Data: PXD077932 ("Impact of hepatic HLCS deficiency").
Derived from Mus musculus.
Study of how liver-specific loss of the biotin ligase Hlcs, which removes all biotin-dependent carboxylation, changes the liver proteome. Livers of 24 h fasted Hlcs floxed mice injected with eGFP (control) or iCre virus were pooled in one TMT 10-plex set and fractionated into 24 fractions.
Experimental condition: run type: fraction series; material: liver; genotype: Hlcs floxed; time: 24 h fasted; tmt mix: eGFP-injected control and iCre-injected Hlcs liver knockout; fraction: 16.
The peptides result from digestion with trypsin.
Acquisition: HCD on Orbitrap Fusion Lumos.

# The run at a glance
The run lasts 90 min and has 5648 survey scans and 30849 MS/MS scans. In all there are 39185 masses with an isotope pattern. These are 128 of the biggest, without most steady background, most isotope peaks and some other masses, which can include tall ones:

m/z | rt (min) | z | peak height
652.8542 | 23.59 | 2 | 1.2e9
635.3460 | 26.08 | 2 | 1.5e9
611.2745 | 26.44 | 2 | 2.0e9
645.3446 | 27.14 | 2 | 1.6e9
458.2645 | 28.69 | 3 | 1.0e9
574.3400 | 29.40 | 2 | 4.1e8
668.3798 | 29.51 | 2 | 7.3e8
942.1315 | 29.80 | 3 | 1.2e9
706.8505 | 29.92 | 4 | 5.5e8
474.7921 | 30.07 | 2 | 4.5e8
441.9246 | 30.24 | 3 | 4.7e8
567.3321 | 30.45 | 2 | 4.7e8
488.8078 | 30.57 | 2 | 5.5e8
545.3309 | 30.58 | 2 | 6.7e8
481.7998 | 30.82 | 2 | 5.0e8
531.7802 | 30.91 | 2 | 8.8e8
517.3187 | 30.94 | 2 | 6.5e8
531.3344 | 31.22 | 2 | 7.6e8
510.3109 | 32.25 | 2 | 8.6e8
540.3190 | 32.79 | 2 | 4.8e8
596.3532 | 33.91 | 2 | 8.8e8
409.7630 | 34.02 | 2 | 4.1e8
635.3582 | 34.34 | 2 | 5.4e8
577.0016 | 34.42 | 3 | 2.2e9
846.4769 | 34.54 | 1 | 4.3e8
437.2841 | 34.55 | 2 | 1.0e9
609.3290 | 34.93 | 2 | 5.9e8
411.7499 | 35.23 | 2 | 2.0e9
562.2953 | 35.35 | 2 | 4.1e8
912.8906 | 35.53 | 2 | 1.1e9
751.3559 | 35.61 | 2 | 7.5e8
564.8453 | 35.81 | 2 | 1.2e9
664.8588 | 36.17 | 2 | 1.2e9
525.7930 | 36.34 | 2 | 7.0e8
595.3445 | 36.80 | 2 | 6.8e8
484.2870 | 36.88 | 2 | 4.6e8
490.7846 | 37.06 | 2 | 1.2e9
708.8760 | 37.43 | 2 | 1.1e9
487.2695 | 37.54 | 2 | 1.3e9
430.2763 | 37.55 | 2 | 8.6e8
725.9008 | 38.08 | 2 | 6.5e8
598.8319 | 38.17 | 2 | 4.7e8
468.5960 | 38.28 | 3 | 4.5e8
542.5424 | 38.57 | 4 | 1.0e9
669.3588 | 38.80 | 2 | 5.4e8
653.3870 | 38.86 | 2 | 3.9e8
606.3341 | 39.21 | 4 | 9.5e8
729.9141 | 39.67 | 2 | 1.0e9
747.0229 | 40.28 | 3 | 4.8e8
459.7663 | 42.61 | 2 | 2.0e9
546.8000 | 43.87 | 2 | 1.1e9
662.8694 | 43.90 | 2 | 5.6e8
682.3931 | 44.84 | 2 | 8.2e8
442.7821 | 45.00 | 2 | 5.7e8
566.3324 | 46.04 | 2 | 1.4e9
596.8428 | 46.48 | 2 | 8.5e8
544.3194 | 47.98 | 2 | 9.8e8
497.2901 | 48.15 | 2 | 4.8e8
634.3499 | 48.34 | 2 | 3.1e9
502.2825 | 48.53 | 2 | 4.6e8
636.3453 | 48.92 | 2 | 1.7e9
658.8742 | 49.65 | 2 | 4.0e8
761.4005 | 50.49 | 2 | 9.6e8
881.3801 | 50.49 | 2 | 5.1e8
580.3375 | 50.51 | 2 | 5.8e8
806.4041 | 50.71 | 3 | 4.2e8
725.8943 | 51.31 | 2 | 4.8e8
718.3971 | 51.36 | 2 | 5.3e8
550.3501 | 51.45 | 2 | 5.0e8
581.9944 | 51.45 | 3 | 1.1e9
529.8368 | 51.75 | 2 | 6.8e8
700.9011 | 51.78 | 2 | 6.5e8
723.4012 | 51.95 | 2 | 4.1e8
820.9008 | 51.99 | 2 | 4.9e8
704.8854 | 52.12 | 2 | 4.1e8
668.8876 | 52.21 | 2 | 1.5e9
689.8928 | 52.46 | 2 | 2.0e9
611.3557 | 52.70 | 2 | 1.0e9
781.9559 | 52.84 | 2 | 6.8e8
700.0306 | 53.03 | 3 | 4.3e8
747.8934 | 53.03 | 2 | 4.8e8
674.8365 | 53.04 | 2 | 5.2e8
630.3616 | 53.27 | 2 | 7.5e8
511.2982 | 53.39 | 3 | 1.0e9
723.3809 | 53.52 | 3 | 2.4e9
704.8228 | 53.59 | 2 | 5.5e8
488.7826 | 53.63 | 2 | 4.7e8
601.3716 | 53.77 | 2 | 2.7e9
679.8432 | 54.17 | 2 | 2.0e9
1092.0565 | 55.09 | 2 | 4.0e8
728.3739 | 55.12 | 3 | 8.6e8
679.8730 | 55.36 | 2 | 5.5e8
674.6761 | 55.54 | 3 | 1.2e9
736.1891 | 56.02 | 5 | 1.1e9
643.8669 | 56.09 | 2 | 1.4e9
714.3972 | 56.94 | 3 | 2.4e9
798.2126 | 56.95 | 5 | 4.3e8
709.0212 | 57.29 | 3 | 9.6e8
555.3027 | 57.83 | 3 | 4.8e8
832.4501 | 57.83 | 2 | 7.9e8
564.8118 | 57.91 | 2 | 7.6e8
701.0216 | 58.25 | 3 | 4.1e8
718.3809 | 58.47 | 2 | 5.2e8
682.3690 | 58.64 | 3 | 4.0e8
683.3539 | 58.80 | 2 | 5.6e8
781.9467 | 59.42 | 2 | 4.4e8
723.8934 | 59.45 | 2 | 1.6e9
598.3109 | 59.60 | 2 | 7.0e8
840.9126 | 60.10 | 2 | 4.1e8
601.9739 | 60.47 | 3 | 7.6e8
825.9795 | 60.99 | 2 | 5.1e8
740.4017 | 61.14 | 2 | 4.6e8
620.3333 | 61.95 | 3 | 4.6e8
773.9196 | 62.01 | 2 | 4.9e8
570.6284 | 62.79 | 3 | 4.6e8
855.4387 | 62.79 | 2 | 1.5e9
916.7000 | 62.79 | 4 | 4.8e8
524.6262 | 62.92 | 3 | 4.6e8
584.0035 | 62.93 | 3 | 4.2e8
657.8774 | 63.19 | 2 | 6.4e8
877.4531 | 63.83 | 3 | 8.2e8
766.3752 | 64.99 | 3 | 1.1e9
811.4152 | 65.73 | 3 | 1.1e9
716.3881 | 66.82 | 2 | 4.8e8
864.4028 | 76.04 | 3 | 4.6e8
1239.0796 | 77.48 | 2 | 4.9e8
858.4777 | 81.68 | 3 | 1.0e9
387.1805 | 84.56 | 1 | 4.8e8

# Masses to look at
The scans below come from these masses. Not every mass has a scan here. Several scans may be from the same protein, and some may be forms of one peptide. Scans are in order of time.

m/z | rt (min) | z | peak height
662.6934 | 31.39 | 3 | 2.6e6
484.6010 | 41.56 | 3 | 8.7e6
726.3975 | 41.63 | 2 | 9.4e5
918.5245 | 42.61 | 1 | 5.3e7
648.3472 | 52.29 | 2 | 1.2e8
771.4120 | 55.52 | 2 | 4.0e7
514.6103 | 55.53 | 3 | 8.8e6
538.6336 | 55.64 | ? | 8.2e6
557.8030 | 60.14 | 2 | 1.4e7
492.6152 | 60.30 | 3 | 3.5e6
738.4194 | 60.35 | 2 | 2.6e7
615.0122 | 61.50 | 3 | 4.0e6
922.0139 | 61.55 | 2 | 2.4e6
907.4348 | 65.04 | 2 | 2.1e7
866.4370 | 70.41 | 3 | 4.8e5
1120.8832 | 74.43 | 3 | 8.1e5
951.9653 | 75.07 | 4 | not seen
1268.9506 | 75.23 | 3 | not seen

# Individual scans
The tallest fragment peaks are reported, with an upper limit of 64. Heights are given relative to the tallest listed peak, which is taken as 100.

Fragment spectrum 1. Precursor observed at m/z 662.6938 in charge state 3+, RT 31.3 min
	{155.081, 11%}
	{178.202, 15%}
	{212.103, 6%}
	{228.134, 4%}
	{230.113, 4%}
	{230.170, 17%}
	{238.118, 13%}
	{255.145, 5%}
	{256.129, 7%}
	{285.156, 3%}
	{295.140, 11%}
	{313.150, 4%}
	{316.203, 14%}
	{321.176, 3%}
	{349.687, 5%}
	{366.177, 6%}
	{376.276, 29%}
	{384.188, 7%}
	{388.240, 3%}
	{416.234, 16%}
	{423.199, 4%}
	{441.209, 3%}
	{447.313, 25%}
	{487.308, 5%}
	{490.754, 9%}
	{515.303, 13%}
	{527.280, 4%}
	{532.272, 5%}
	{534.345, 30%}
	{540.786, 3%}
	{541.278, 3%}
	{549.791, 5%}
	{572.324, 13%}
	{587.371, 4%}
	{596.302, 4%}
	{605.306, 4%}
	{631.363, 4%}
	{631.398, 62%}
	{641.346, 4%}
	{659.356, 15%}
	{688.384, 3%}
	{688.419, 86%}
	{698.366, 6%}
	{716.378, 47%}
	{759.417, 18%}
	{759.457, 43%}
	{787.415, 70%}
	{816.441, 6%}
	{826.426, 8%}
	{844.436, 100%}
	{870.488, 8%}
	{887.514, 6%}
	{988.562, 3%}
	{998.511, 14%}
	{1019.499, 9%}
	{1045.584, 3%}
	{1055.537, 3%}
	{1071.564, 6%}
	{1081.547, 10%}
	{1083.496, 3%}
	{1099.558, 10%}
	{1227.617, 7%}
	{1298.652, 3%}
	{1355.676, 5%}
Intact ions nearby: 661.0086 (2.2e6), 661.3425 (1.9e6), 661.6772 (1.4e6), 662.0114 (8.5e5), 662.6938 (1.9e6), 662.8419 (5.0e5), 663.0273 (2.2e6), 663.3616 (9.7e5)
Peptide call: (tmt)-GEVGSGAGPGTQAGPSAK(tmt)
How sure: 0.99
Source protein: Ubiquitin carboxyl-terminal hydrolase 19 (Usp19, Q3UJD6)
Assignments:
ion	m/z
int. GP	155.081
int. GPG	212.103
int. TQ	230.113
intact tag	230.170
int. PGT-H2O	238.118
int. PGT	256.129
int. GPGT	313.150
y4++	316.203
y1	376.276
int. PGTQ	384.188
a2	388.240
b2	416.234
y2	447.313
a3	487.308
b3	515.303
y3	534.345
b4	572.324
a5	631.363
y4	631.398
b5-H2O	641.346
b5	659.356
a6	688.384
y5	688.419
b6-H2O	698.366
b6	716.378
a7	759.417
y6	759.457
b7	787.415
a8	816.441
b8-H2O	826.426
b8	844.436
y7-NH3	870.488
y7	887.514
y8	988.562
b10	998.511
y9	1045.584
a11	1071.564
b11-H2O	1081.547
b11	1099.558
b12	1227.617
b13	1298.652
b14	1355.676

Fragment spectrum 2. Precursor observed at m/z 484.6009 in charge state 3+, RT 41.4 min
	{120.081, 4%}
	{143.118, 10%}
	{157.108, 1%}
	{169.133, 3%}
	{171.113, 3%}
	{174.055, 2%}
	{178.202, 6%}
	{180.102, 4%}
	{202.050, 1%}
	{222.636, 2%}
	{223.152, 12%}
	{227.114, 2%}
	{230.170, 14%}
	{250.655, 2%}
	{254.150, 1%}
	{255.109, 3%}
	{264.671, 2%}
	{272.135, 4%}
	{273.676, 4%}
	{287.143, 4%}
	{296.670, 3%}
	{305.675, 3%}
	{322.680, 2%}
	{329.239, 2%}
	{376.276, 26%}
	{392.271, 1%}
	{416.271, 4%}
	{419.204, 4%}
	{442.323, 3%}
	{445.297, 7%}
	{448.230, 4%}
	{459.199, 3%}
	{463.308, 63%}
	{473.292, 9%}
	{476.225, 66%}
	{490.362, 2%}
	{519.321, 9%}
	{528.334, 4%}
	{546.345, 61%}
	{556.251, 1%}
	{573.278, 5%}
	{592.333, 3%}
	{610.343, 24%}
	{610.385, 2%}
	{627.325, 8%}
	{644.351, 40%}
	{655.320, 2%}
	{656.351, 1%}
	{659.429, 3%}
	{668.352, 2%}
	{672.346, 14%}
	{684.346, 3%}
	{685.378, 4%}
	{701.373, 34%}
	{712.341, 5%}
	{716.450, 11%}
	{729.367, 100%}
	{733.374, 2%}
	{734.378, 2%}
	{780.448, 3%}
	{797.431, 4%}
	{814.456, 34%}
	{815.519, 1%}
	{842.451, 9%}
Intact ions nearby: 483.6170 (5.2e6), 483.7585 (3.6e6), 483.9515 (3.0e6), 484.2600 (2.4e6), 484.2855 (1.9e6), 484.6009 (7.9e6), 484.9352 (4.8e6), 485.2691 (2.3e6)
Peptide call: RDFGPVGIM(ox)SK(tmt)
How sure: 0.99
Source protein: Cytochrome P450 3A11 (Cyp3a11, Q64459)
Assignments:
ion	m/z
imm(F)	120.081
int. GI-CO	143.118
int. GI	171.113
y2-H2O++	223.152
intact tag	230.170
int. GPV	254.150
b2-NH3	255.109
b2	272.135
y3-CH4SO++	273.676
b5++	287.143
y3-H2O++	296.670
y3++	305.675
y1	376.276
b3	419.204
y2-H2O	445.297
a4	448.230
b4-NH3	459.199
y2	463.308
b4	476.225
y3-CH4SO	546.345
b5-NH3	556.251
b5	573.278
y3-H2O	592.333
y3	610.343
a6	644.351
b6-NH3	655.320
y4-CH4SO	659.429
b6	672.346
a7	701.373
b7-NH3	712.341
y5-CH4SO	716.450
b7	729.367
y5	780.448
a8	814.456
y6-CH4SO	815.519
b8	842.451

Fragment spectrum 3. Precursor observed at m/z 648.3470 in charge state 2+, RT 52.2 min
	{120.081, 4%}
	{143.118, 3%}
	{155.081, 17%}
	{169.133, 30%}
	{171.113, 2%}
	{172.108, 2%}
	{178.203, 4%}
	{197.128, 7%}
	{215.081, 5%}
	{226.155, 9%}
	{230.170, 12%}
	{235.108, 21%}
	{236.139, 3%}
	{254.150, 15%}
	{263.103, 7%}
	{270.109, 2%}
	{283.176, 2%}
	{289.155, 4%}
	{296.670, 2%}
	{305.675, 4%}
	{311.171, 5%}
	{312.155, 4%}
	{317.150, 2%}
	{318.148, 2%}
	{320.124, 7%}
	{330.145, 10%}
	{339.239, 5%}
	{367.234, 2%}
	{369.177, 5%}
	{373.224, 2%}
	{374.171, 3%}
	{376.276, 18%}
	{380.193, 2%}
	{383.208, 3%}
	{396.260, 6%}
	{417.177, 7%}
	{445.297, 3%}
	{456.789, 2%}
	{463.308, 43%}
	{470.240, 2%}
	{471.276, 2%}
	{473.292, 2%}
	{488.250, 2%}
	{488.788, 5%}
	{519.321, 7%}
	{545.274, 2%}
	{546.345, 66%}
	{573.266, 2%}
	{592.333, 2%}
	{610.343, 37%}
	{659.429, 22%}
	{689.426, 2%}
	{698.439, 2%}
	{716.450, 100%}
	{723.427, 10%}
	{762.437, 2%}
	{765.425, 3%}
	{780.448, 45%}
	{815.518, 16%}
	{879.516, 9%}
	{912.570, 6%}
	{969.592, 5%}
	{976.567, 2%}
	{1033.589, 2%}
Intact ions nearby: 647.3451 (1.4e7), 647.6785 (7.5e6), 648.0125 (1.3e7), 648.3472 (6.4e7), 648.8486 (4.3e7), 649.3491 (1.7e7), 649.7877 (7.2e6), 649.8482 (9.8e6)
Against scan 2, the neutral mass is about 156.10 Da lighter. The peaks in common include that scan's y1, y2, y3 and y5. Moved by the same mass: scan 2's b3 to 263.103 (b2 here), b4 to 320.124 (b3 here), b5 to 417.177 (b4 here), b7 to 573.266 (b6 here).
Peptide call: DFGPVGIM(ox)SK(tmt)
How sure: 0.99
Source protein: Cytochrome P450 3A11 (Cyp3a11, Q64459)
Assignments:
ion	m/z
imm(F)	120.081
intact tag	230.170
a2	235.108
int. GPV	254.150
b2	263.103
int. GPVG	311.171
int. GIM(ox)	318.148
b3	320.124
int. PVGI	367.234
y1	376.276
b4	417.177
y2-H2O	445.297
y7-CH4SO++	456.789
y2	463.308
y7++	488.788
a6	545.274
y3-CH4SO	546.345
b6	573.266
y3-H2O	592.333
y3	610.343
y4-CH4SO	659.429
y5-CH4SO	716.450
y4	723.427
y5-H2O	762.437
y5	780.448
y6-CH4SO	815.518
y6	879.516
y7-CH4SO	912.570
y8-CH4SO	969.592
y7	976.567
y8	1033.589

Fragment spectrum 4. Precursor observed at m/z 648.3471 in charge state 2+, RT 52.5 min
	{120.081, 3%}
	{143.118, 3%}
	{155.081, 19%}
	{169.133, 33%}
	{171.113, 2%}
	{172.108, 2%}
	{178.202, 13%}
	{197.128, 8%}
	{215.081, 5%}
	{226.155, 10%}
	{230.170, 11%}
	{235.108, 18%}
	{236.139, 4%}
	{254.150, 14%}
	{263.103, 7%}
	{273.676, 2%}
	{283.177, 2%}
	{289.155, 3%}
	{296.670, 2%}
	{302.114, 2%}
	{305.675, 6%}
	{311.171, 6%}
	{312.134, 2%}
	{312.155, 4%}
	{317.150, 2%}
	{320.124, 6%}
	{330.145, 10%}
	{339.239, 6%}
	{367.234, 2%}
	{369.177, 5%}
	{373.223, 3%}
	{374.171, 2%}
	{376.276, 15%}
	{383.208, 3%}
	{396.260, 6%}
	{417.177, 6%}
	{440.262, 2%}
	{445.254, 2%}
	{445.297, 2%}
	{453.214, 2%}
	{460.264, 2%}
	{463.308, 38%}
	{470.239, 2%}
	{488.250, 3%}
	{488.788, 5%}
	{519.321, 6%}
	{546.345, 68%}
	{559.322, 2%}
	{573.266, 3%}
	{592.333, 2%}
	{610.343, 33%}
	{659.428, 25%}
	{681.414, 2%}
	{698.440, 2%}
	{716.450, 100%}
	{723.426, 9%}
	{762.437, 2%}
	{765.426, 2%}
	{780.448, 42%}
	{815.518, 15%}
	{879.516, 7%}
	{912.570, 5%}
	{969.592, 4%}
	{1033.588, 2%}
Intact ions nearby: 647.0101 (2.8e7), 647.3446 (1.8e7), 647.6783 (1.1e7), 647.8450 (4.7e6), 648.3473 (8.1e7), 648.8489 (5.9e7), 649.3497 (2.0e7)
Same precursor as scan 3 and at about the same time. Shared peaks include scan 3's y1, y2, y3, y4, y5, y6, y7++ and y8.
Peptide call: DFGPVGIM(ox)SK(tmt)
How sure: 0.99
Source protein: Cytochrome P450 3A11 (Cyp3a11, Q64459)
Assignments:
ion	m/z
imm(F)	120.081
intact tag	230.170
a2	235.108
int. GPV	254.150
b2	263.103
b3-H2O	302.114
int. GPVG	311.171
b3	320.124
int. PVGI	367.234
y1	376.276
b4	417.177
y6++	440.262
y2-H2O	445.297
y2	463.308
y7++	488.788
y3-CH4SO	546.345
b6	573.266
y3-H2O	592.333
y3	610.343
y4-CH4SO	659.428
y5-CH4SO	716.450
y4	723.426
y5-H2O	762.437
y5	780.448
y6-CH4SO	815.518
y6	879.516
y7-CH4SO	912.570
y8-CH4SO	969.592
y8	1033.588

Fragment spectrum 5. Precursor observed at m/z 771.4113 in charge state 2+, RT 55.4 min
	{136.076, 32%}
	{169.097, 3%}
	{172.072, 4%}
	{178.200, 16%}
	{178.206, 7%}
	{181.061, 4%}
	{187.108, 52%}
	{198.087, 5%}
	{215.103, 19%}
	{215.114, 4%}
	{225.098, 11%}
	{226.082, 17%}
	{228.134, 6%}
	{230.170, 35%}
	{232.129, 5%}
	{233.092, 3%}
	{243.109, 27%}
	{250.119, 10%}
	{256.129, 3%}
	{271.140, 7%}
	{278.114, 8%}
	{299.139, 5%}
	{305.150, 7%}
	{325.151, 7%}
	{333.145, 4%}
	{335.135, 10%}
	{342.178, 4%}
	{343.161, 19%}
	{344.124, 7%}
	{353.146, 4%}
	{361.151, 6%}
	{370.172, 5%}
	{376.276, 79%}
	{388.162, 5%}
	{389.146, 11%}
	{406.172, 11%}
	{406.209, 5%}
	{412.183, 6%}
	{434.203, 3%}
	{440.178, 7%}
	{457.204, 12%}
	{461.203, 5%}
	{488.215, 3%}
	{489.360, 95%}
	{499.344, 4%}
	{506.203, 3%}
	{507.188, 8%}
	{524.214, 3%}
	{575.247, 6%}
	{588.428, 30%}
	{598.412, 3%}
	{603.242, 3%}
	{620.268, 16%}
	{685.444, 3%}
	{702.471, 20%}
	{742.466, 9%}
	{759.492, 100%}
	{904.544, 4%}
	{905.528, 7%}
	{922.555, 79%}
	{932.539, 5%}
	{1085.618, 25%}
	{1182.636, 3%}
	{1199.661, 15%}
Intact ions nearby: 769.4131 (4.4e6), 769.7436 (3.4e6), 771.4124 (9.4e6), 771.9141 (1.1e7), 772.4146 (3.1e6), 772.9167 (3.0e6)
Peptide call: DVQNYYGNVLK(tmt)
How sure: 0.99
Source protein: Arsenite methyltransferase (As3mt, Q91WU5)
Assignments:
ion	m/z
imm(Y)	136.076
int. GN	172.072
a2	187.108
b2	215.103
int. QN-CO	215.114
int. VQ	228.134
intact tag	230.170
int. QN	243.109
int. NY-CO	250.119
int. GNV	271.140
int. NY	278.114
b3-H2O	325.151
int. YGN	335.135
int. VQN	342.178
b3	343.161
y1	376.276
int. QNY	406.172
int. YGNV	434.203
b4-NH3	440.178
b4	457.204
y2	489.360
y3	588.428
b5-NH3	603.242
b5	620.268
y4-NH3	685.444
y4	702.471
y5-NH3	742.466
y5	759.492
y6-NH3	905.528
y6	922.555
y7	1085.618
y8-NH3	1182.636
y8	1199.661

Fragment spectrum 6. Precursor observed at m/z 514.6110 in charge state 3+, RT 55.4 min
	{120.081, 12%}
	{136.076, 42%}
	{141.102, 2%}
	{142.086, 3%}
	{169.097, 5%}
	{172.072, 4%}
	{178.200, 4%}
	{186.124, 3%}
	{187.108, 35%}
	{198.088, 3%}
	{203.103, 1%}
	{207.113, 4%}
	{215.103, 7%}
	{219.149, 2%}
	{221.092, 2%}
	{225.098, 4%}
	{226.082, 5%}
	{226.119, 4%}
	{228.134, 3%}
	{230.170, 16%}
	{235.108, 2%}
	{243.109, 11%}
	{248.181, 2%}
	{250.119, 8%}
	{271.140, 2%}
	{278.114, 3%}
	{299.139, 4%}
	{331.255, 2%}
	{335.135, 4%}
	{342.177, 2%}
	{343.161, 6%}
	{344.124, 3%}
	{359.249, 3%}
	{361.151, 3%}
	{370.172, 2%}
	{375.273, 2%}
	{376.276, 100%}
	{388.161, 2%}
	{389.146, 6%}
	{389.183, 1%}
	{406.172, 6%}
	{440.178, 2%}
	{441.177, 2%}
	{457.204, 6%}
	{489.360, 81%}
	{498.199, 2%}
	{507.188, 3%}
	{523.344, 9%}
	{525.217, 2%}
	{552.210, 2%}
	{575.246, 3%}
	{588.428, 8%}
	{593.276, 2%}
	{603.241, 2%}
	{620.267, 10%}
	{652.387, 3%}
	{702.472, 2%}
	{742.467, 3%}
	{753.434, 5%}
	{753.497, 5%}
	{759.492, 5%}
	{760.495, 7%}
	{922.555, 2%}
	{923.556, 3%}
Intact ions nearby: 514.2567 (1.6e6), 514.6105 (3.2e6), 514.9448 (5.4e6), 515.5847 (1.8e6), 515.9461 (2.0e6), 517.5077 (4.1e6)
Same neutral mass as scan 5, in a different charge state and at about the same time. The peaks in common include that scan's b4, b5, y1, y2, y3, y4, y5 and y6.
Peptide call: DVQNYYGNVLK(tmt)
How sure: 0.99
Source protein: Arsenite methyltransferase (As3mt, Q91WU5)
Assignments:
ion	m/z
imm(Y)	136.076
int. GN	172.072
a2	187.108
b2	215.103
int. YG	221.092
int. VQ	228.134
intact tag	230.170
int. QN	243.109
int. NY-CO	250.119
int. GNV	271.140
int. NY	278.114
int. YGN	335.135
int. VQN	342.177
b3	343.161
y1-NH3	359.249
y1	376.276
int. QNY	406.172
b4-NH3	440.178
int. NYY	441.177
b4	457.204
y2	489.360
int. NYYG	498.199
y3	588.428
b5-NH3	603.241
b5	620.267
y4	702.472
y5-NH3	742.467
y5	759.492
y6	922.555

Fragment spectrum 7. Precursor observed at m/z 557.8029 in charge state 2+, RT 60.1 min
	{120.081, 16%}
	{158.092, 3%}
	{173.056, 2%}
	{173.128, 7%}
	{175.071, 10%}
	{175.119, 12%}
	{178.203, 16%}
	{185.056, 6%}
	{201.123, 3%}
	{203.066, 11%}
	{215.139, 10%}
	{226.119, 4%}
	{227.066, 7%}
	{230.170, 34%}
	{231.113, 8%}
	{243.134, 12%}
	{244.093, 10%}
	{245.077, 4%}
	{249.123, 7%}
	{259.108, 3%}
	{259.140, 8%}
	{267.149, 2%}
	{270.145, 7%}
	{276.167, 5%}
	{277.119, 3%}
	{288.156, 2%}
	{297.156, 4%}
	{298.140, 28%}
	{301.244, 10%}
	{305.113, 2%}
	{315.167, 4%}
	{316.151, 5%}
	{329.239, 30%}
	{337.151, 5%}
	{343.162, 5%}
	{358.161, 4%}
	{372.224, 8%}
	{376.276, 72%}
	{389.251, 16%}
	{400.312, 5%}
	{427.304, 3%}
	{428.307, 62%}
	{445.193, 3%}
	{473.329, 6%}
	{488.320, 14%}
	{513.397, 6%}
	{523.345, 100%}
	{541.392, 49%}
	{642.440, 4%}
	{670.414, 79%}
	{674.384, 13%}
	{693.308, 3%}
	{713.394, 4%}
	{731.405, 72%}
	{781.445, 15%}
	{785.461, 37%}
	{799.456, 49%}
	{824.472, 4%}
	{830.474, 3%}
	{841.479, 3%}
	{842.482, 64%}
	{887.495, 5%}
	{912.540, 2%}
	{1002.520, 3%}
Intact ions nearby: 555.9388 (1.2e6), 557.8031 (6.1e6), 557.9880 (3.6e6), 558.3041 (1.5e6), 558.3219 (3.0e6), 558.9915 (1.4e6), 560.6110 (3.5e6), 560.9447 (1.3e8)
Peptide call: DSIEFFK(tmt)
How sure: 0.98
Source protein: Cytochrome P450 3A11 (Cyp3a11, Q64459) (or a close relative)
Assignments:
ion	m/z
imm(F)	120.081
a2	175.071
b2-H2O	185.056
b2	203.066
intact tag	230.170
a3	288.156
b3-H2O	298.140
b3	316.151
y1	376.276
b4	445.193
y2	523.345
y3	670.414
y4-H2O	781.445
y4	799.456
y5	912.540

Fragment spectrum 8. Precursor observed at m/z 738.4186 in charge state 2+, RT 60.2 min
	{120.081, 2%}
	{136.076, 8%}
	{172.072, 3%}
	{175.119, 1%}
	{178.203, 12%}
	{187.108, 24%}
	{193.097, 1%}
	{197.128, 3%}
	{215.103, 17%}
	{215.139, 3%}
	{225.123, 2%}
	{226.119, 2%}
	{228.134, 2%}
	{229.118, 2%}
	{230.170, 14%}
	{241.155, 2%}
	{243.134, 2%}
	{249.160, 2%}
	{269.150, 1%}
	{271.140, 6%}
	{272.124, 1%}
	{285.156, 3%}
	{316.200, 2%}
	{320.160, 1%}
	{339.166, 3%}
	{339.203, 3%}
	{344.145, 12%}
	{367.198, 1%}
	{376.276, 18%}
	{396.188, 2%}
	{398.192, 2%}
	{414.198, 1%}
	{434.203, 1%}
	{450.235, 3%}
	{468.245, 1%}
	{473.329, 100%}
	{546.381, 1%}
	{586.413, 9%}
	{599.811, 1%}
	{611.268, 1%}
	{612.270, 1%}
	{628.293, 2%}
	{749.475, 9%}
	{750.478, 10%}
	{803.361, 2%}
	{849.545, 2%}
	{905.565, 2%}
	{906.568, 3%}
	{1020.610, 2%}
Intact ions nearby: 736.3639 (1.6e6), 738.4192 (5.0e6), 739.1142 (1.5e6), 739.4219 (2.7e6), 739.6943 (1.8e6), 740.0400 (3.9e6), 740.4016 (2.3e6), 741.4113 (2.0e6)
Peptide call: DVELNGVYIPK(tmt)
How sure: 0.99
Source protein: Cytochrome P450 3A11 (Cyp3a11, Q64459) (or a close relative)
Assignments:
ion	m/z
imm(Y)	136.076
int. NG	172.072
a2	187.108
b2	215.103
int. EL-CO	215.139
int. EL-H2O	225.123
int. LN	228.134
int. VE	229.118
intact tag	230.170
int. EL	243.134
int. NGV	271.140
int. LNG	285.156
int. GVY	320.160
b3	344.145
y1	376.276
int. ELNG	414.198
int. NGVY	434.203
y2	473.329
y3	586.413
b6-NH3	611.268
b6	628.293
y4	749.475
y6	905.565

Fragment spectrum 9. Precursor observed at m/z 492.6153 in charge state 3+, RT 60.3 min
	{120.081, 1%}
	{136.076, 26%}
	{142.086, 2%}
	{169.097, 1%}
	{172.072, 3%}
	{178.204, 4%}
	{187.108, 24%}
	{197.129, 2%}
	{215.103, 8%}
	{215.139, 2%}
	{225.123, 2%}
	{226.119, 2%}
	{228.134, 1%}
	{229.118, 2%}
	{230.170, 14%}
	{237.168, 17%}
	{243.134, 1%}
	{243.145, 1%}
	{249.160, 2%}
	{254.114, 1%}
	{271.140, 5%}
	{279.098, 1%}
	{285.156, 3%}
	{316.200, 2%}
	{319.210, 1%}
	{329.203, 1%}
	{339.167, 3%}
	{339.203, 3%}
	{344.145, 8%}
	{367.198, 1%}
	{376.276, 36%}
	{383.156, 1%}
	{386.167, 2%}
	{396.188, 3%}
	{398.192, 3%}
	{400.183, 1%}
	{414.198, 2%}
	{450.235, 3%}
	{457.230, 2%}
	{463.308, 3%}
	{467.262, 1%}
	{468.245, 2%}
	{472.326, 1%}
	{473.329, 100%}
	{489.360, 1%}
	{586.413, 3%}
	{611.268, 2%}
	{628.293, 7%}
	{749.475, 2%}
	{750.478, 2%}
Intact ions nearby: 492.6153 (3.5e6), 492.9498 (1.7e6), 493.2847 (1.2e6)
Same neutral mass as scan 8, in a different charge state and at about the same time. Recurring here: scan 8's b2, b3, b6, y1, y2, y3 and y4.
Peptide call: DVELNGVYIPK(tmt)
How sure: 0.99
Source protein: Cytochrome P450 3A11 (Cyp3a11, Q64459) (or a close relative)
Assignments:
ion	m/z
imm(Y)	136.076
int. NG	172.072
a2	187.108
b2	215.103
int. EL-CO	215.139
int. EL-H2O	225.123
int. LN	228.134
int. VE	229.118
intact tag	230.170
y2++	237.168
int. EL	243.134
int. NGV	271.140
int. LNG	285.156
b3	344.145
y1	376.276
int. ELNG	414.198
b4	457.230
y2	473.329
y3	586.413
b6-NH3	611.268
b6	628.293
y4	749.475

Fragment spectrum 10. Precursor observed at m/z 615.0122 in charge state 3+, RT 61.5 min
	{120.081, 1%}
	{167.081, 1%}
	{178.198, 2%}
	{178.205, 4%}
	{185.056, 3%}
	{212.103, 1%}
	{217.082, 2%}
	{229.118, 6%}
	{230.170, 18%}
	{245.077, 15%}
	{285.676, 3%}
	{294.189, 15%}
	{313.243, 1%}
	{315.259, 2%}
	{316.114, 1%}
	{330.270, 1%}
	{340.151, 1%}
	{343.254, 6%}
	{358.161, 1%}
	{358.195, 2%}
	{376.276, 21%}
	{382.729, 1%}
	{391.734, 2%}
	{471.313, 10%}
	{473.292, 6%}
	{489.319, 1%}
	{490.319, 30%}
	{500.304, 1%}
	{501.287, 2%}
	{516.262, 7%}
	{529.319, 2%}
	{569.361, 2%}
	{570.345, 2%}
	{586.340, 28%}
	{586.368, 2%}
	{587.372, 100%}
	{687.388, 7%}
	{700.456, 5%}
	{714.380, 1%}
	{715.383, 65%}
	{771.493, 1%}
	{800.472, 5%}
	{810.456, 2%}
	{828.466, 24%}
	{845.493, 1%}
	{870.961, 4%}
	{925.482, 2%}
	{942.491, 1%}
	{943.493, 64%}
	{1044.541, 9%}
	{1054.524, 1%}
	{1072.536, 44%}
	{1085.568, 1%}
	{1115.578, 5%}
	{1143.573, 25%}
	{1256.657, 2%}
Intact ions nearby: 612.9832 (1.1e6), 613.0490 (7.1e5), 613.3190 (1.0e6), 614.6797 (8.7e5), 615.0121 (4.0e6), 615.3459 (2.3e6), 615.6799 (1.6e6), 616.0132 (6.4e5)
Peptide call: (tmt)-LQDEIDEALPNK(tmt)
How sure: 0.99
Source protein: Cytochrome P450 3A11 (Cyp3a11, Q64459)
Assignments:
ion	m/z
int. PN	212.103
int. DE-CO	217.082
int. ID	229.118
intact tag	230.170
int. DE	245.077
y3-NH3++	285.676
y3++	294.189
a1	315.259
int. DEA	316.114
int. DEI-H2O	340.151
b1	343.254
int. DEI	358.161
y1	376.276
b2	471.313
y2-NH3	473.292
y2	490.319
y3-H2O	569.361
y3-NH3	570.345
b3	586.340
y3	587.372
a4	687.388
y4	700.456
b4	715.383
y5	771.493
a5	800.472
b5-H2O	810.456
b5	828.466
b6-H2O	925.482
b6	943.493
a7	1044.541
b7-H2O	1054.524
b7	1072.536
a8	1115.578
b8	1143.573
b9	1256.657

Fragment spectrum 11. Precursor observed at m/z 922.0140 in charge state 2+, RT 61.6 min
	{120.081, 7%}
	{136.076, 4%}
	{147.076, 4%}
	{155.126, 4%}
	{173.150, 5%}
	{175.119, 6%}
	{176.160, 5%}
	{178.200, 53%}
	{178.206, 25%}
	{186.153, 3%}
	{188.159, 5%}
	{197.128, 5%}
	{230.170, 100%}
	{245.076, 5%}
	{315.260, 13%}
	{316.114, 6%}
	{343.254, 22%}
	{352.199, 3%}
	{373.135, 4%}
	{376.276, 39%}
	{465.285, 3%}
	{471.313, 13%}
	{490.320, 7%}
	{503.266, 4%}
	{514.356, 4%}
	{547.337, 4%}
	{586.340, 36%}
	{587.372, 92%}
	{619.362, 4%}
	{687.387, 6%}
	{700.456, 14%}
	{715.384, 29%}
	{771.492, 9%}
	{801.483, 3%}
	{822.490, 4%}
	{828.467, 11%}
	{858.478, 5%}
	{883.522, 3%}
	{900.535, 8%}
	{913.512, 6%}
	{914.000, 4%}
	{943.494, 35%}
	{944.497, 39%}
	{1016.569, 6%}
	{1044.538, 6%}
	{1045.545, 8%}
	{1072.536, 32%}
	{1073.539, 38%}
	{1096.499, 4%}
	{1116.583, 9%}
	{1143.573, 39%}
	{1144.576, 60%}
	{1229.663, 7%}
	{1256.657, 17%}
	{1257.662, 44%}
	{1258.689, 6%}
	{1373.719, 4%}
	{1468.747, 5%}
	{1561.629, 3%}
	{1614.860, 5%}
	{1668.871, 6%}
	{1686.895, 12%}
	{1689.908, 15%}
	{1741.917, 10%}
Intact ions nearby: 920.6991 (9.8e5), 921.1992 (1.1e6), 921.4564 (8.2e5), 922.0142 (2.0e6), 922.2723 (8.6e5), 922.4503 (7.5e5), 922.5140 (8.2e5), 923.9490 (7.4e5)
The same neutral mass as scan 10, in a different charge state and at about the same time. Shared peaks include that scan's b7, b8, b9, y1, y2, y3, y4 and y5.
Peptide call: (tmt)-LQDEIDEALPNK(tmt)
How sure: 0.99
Source protein: Cytochrome P450 3A11 (Cyp3a11, Q64459)
Assignments:
ion	m/z
intact tag	230.170
int. DE	245.076
a1	315.260
int. DEA	316.114
b1	343.254
int. QDE	373.135
y1	376.276
b2	471.313
y2	490.320
b3	586.340
y3	587.372
a4	687.387
y4	700.456
b4	715.384
y5	771.492
b5	828.467
y6	900.535
b6	943.494
b6 13C	944.497
a7	1044.538
b7	1072.536
b7 13C	1073.539
b8	1143.573
b9	1256.657

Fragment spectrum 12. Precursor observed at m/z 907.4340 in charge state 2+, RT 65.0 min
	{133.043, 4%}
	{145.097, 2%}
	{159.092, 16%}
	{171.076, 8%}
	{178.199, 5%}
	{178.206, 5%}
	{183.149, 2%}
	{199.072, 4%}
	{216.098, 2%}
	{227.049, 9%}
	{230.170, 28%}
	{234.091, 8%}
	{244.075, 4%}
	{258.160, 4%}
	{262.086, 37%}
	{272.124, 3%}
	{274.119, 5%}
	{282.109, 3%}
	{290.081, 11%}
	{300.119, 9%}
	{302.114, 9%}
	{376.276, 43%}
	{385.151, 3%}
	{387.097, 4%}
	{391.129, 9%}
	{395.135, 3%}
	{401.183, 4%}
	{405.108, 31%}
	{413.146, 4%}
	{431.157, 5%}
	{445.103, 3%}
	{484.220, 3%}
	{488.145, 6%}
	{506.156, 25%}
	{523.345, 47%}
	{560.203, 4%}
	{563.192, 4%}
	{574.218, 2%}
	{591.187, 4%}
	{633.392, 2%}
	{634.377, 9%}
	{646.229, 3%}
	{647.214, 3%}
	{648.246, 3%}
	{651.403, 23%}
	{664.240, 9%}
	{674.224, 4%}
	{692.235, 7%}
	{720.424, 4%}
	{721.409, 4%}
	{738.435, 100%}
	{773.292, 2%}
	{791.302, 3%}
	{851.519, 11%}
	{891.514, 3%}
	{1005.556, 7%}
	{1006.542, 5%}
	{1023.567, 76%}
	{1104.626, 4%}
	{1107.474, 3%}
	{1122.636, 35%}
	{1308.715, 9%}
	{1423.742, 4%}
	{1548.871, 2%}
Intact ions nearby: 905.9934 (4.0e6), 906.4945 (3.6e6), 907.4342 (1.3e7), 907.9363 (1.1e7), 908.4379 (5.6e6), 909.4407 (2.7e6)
Peptide call: TC(cam)EDWVDGISQFK(tmt)
How sure: 0.99
Source protein: Serine hydrolase BPHL (Bphl, Q8R164)
Assignments:
ion	m/z
imm(C(cam))	133.043
imm(W)	159.092
int. SQ	216.098
intact tag	230.170
a2	234.091
b2-H2O	244.075
b2	262.086
int. VDG	272.124
int. DW-CO	274.119
int. C(cam)E	290.081
int. DW	302.114
y1	376.276
int. C(cam)ED-H2O	387.097
b3	391.129
int. DWV	401.183
int. C(cam)ED	405.108
int. EDW-H2O	413.146
int. EDW	431.157
b4-H2O	488.145
b4	506.156
y2	523.345
int. C(cam)EDW	591.187
y3-H2O	633.392
y3-NH3	634.377
y3	651.403
a5	664.240
b5-H2O	674.224
b5	692.235
y4-H2O	720.424
y4-NH3	721.409
y4	738.435
b6-H2O	773.292
b6	791.302
y5	851.519
y6-NH3	891.514
y7-H2O	1005.556
y7-NH3	1006.542
y7	1023.567
y8-H2O	1104.626
y8	1122.636
y9	1308.715
y10	1423.742

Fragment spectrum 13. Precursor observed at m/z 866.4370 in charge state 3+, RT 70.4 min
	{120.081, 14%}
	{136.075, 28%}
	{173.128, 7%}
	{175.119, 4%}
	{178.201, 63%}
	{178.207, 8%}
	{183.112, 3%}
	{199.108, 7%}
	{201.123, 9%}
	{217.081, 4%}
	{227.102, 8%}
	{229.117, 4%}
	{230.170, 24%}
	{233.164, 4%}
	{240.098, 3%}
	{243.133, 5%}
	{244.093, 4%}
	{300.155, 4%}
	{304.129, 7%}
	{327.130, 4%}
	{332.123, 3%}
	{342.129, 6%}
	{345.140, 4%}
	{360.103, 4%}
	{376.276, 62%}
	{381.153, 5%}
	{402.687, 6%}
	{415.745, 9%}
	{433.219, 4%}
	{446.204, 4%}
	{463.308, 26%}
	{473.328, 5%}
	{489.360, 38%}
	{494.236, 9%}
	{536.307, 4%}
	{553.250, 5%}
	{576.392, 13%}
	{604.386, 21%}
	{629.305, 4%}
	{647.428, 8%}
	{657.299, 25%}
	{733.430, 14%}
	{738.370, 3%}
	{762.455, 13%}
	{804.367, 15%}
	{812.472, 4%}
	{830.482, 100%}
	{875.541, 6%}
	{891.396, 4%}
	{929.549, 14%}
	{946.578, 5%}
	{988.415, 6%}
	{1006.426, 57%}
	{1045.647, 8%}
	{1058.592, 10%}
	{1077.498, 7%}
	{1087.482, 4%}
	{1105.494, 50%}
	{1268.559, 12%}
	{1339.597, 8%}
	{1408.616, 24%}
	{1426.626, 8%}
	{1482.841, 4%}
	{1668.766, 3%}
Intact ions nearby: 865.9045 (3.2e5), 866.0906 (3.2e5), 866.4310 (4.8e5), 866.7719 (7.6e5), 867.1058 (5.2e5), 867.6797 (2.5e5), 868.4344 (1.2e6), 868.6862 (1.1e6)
Peptide call: HGGELYFSDVYASLEVPEDIK(tmt)
How sure: 0.99
Source protein: Arsenite methyltransferase (As3mt, Q91WU5)
Assignments:
ion	m/z
imm(F)	120.081
imm(Y)	136.075
int. SL-CO	173.128
int. SL-H2O	183.112
int. PE-CO	199.108
int. SL	201.123
int. PE	227.102
int. EV	229.117
intact tag	230.170
int. EL	243.133
int. GGE	244.093
int. GEL	300.155
int. PED	342.129
y1	376.276
b4	381.153
b7++	402.687
y5++	415.745
b8++	446.204
y2	489.360
b5	494.236
b10++	553.250
y3	604.386
a6	629.305
b6	657.299
y4	733.430
b7	804.367
y5-H2O	812.472
y5	830.482
b8	891.396
y6	929.549
b9-H2O	988.415
b9	1006.426
y7	1058.592
a10	1077.498
b10-H2O	1087.482
b10	1105.494
b11	1268.559
b12	1339.597
b13-H2O	1408.616
b13	1426.626
b15	1668.766

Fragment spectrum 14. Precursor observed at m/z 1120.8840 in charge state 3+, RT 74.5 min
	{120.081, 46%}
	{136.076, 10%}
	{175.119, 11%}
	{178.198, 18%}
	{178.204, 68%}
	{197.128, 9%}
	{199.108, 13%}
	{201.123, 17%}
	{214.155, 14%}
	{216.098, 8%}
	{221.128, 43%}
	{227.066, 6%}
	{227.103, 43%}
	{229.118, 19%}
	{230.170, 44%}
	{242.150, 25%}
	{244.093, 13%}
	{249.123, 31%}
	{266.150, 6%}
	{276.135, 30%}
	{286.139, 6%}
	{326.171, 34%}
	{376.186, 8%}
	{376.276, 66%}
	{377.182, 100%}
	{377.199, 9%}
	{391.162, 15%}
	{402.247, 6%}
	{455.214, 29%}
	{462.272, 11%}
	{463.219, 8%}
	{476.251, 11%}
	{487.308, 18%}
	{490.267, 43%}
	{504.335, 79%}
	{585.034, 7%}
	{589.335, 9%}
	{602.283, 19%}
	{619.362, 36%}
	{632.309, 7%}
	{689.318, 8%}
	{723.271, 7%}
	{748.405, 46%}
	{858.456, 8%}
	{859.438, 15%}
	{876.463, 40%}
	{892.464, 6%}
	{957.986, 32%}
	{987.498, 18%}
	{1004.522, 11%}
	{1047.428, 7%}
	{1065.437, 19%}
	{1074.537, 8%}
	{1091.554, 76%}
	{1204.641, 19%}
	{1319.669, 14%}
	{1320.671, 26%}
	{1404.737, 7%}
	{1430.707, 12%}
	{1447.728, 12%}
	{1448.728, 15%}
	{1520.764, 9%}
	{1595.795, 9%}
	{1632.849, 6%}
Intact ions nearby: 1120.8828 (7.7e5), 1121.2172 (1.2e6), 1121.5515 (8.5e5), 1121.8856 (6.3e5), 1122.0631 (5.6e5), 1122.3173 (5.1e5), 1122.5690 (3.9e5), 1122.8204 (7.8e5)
Peptide call: TFQIVPEVEFSSSSDLFQDISQQEDQK(tmt)
How sure: 0.99
Source protein: Phosphatase and actin regulator 4 (Phactr4, Q501J7)
Assignments:
ion	m/z
imm(F)	120.081
int. VP	197.128
int. PE-CO	199.108
int. IS	201.123
int. QI-CO	214.155
int. SQ	216.098
a2	221.128
int. PE	227.103
int. EV	229.118
intact tag	230.170
int. QI	242.150
int. QD	244.093
b2	249.123
int. FQ	276.135
int. VPE	326.171
int. VEF	376.186
y1	376.276
b3	377.182
int. FQD	391.162
int. PEVE	455.214
a4	462.272
int. VEFS	463.219
y2-NH3	487.308
b4	490.267
y2	504.335
b5	589.335
int. PEVEF	602.283
y3	619.362
int. PEVEFS	689.318
y4	748.405
y5-H2O	858.456
y5-NH3	859.438
y5	876.463
y6-NH3	987.498
y6	1004.522
y7-NH3	1074.537
y7	1091.554
y8	1204.641
y9	1319.669
y10-NH3	1430.707
y10	1447.728
y10 13C	1448.728

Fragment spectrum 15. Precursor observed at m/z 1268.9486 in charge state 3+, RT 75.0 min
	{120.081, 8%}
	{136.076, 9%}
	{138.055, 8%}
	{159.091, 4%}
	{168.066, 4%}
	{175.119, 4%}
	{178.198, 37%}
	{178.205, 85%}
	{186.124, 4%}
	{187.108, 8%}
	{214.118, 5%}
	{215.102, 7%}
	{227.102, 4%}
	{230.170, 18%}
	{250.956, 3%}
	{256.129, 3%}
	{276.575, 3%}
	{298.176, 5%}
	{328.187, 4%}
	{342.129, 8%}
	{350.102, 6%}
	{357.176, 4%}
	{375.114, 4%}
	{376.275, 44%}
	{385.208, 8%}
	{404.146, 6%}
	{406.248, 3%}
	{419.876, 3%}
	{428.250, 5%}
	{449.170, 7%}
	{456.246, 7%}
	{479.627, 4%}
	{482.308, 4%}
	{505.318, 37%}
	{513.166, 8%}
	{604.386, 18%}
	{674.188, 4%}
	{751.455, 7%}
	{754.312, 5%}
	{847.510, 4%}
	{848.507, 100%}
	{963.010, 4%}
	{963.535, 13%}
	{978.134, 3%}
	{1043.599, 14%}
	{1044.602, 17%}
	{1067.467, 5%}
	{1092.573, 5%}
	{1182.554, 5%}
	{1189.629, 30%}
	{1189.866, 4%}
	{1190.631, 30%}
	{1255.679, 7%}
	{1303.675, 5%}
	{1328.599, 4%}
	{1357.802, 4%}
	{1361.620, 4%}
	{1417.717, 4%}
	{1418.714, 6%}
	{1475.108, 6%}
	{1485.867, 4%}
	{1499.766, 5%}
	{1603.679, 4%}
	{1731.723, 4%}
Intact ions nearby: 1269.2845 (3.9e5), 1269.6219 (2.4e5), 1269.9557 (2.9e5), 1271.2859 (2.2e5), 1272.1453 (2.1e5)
Peptide call: DVLGAYSM(ox)DVITSTSFGVNVDSLNNPEDPFVEK(tmt)
How sure: 0.90
Source protein: Cytochrome P450 3A11 (Cyp3a11, Q64459)
Assignments:
ion	m/z
imm(F)	120.081
imm(Y)	136.076
int. VN-CO	186.124
a2	187.108
int. VN	214.118
b2	215.102
int. PE	227.102
intact tag	230.170
b3	328.187
int. PED	342.129
int. SM(ox)D	350.102
y1	376.275
b4	385.208
a5	428.250
int. SM(ox)DV	449.170
b5	456.246
y2	505.318
int. YSM(ox)D	513.166
y3	604.386
y4	751.455
y5	848.507
y6	963.535
b10	1067.467
y7	1092.573
y8	1189.629
y8 13C	1190.631
y9	1303.675
y10	1417.717
y10 13C	1418.714

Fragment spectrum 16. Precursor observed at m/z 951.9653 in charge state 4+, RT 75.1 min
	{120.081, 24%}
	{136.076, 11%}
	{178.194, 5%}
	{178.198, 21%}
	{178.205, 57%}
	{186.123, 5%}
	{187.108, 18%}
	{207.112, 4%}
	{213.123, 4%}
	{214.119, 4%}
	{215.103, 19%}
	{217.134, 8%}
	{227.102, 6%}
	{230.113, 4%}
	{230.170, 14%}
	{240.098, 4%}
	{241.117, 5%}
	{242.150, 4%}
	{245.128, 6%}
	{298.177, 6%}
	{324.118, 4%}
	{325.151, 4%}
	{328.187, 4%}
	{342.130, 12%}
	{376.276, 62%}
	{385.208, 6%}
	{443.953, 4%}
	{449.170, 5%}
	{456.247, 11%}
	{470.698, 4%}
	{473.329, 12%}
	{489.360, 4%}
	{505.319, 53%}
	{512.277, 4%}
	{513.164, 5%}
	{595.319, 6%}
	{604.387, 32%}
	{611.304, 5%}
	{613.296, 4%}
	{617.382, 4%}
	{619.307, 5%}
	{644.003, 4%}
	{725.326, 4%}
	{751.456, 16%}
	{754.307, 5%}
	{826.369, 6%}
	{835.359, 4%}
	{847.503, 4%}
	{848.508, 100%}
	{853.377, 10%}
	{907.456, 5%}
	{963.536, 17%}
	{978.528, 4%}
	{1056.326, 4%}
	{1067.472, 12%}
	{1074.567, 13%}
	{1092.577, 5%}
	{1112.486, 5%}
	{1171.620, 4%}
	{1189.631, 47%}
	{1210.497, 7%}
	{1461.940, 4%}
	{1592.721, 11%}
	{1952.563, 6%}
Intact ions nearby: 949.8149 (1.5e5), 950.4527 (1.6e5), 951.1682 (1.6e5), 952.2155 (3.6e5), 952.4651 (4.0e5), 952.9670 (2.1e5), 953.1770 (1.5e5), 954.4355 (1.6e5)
The same neutral mass as scan 15, in a different charge state and at about the same time. The peaks in common include scan 15's y1, y2, y3, y4, y5, y6, y7 and y8.
Peptide call: DVLGAYSM(ox)DVITSTSFGVNVDSLNNPEDPFVEK(tmt)
How sure: 0.90
Source protein: Cytochrome P450 3A11 (Cyp3a11, Q64459)
Assignments:
ion	m/z
imm(F)	120.081
imm(Y)	136.076
int. VN-CO	186.123
a2	187.108
int. VN	214.119
b2	215.103
int. PF-CO	217.134
int. PE	227.102
intact tag	230.170
int. LGA	242.150
int. PF	245.128
int. PED-H2O	324.118
b3	328.187
int. PED	342.130
y1	376.276
b4	385.208
int. SM(ox)DV	449.170
b5	456.247
y2	505.319
int. YSM(ox)D	513.164
y8++	595.319
y3	604.387
b6	619.307
y4	751.456
b8-H2O	835.359
y5	848.508
b8	853.377
y14-H2O++	907.456
y6	963.536
b10	1067.472
y7-H2O	1074.567
y7	1092.577
y8-H2O	1171.620
y8	1189.631

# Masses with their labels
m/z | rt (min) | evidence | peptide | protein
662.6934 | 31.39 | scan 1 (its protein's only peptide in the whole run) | (tmt)-GEVGSGAGPGTQAGPSAK(tmt) | Usp19 (rests on one peptide)
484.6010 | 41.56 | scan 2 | RDFGPVGIM(ox)SK(tmt) | Cyp3a11
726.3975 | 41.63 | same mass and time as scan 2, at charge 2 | RDFGPVGIM(ox)SK(tmt) | Cyp3a11
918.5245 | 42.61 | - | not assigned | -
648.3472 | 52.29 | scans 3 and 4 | DFGPVGIM(ox)SK(tmt) | Cyp3a11
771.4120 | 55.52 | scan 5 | DVQNYYGNVLK(tmt) | As3mt
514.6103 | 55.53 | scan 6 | DVQNYYGNVLK(tmt) | As3mt
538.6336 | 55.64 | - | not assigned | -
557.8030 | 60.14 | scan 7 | DSIEFFK(tmt) | Cyp3a11 (or a close relative)
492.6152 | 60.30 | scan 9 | DVELNGVYIPK(tmt) | Cyp3a11 (or a close relative)
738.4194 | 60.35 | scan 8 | DVELNGVYIPK(tmt) | Cyp3a11 (or a close relative)
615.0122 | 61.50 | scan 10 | (tmt)-LQDEIDEALPNK(tmt) | Cyp3a11
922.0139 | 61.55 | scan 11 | (tmt)-LQDEIDEALPNK(tmt) | Cyp3a11
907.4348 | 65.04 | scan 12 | TC(cam)EDWVDGISQFK(tmt) | Bphl
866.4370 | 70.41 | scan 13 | HGGELYFSDVYASLEVPEDIK(tmt) | As3mt
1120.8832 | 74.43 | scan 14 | TFQIVPEVEFSSSSDLFQDISQQEDQK(tmt) | Phactr4
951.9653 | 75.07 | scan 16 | DVLGAYSM(ox)DVITSTSFGVNVDSLNNPEDPFVEK(tmt) | Cyp3a11
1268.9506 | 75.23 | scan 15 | DVLGAYSM(ox)DVITSTSFGVNVDSLNNPEDPFVEK(tmt) | Cyp3a11

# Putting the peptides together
- Scans 2, 3, 4, 7, 8, 9, 10, 11, 15 and 16: 6 peptides of Cytochrome P450 3A11 (Cyp3a11, Q64459). These scans cover residues 106-116, 174-206, 244-250, 332-343 and 381-391 of its 504 residues. 2 of the peptides could also come from a close relative.
- Scans 5, 6 and 13: 2 peptides of Arsenite methyltransferase (As3mt, Q91WU5). These scans cover residues 13-23 and 178-198 of its 376 residues.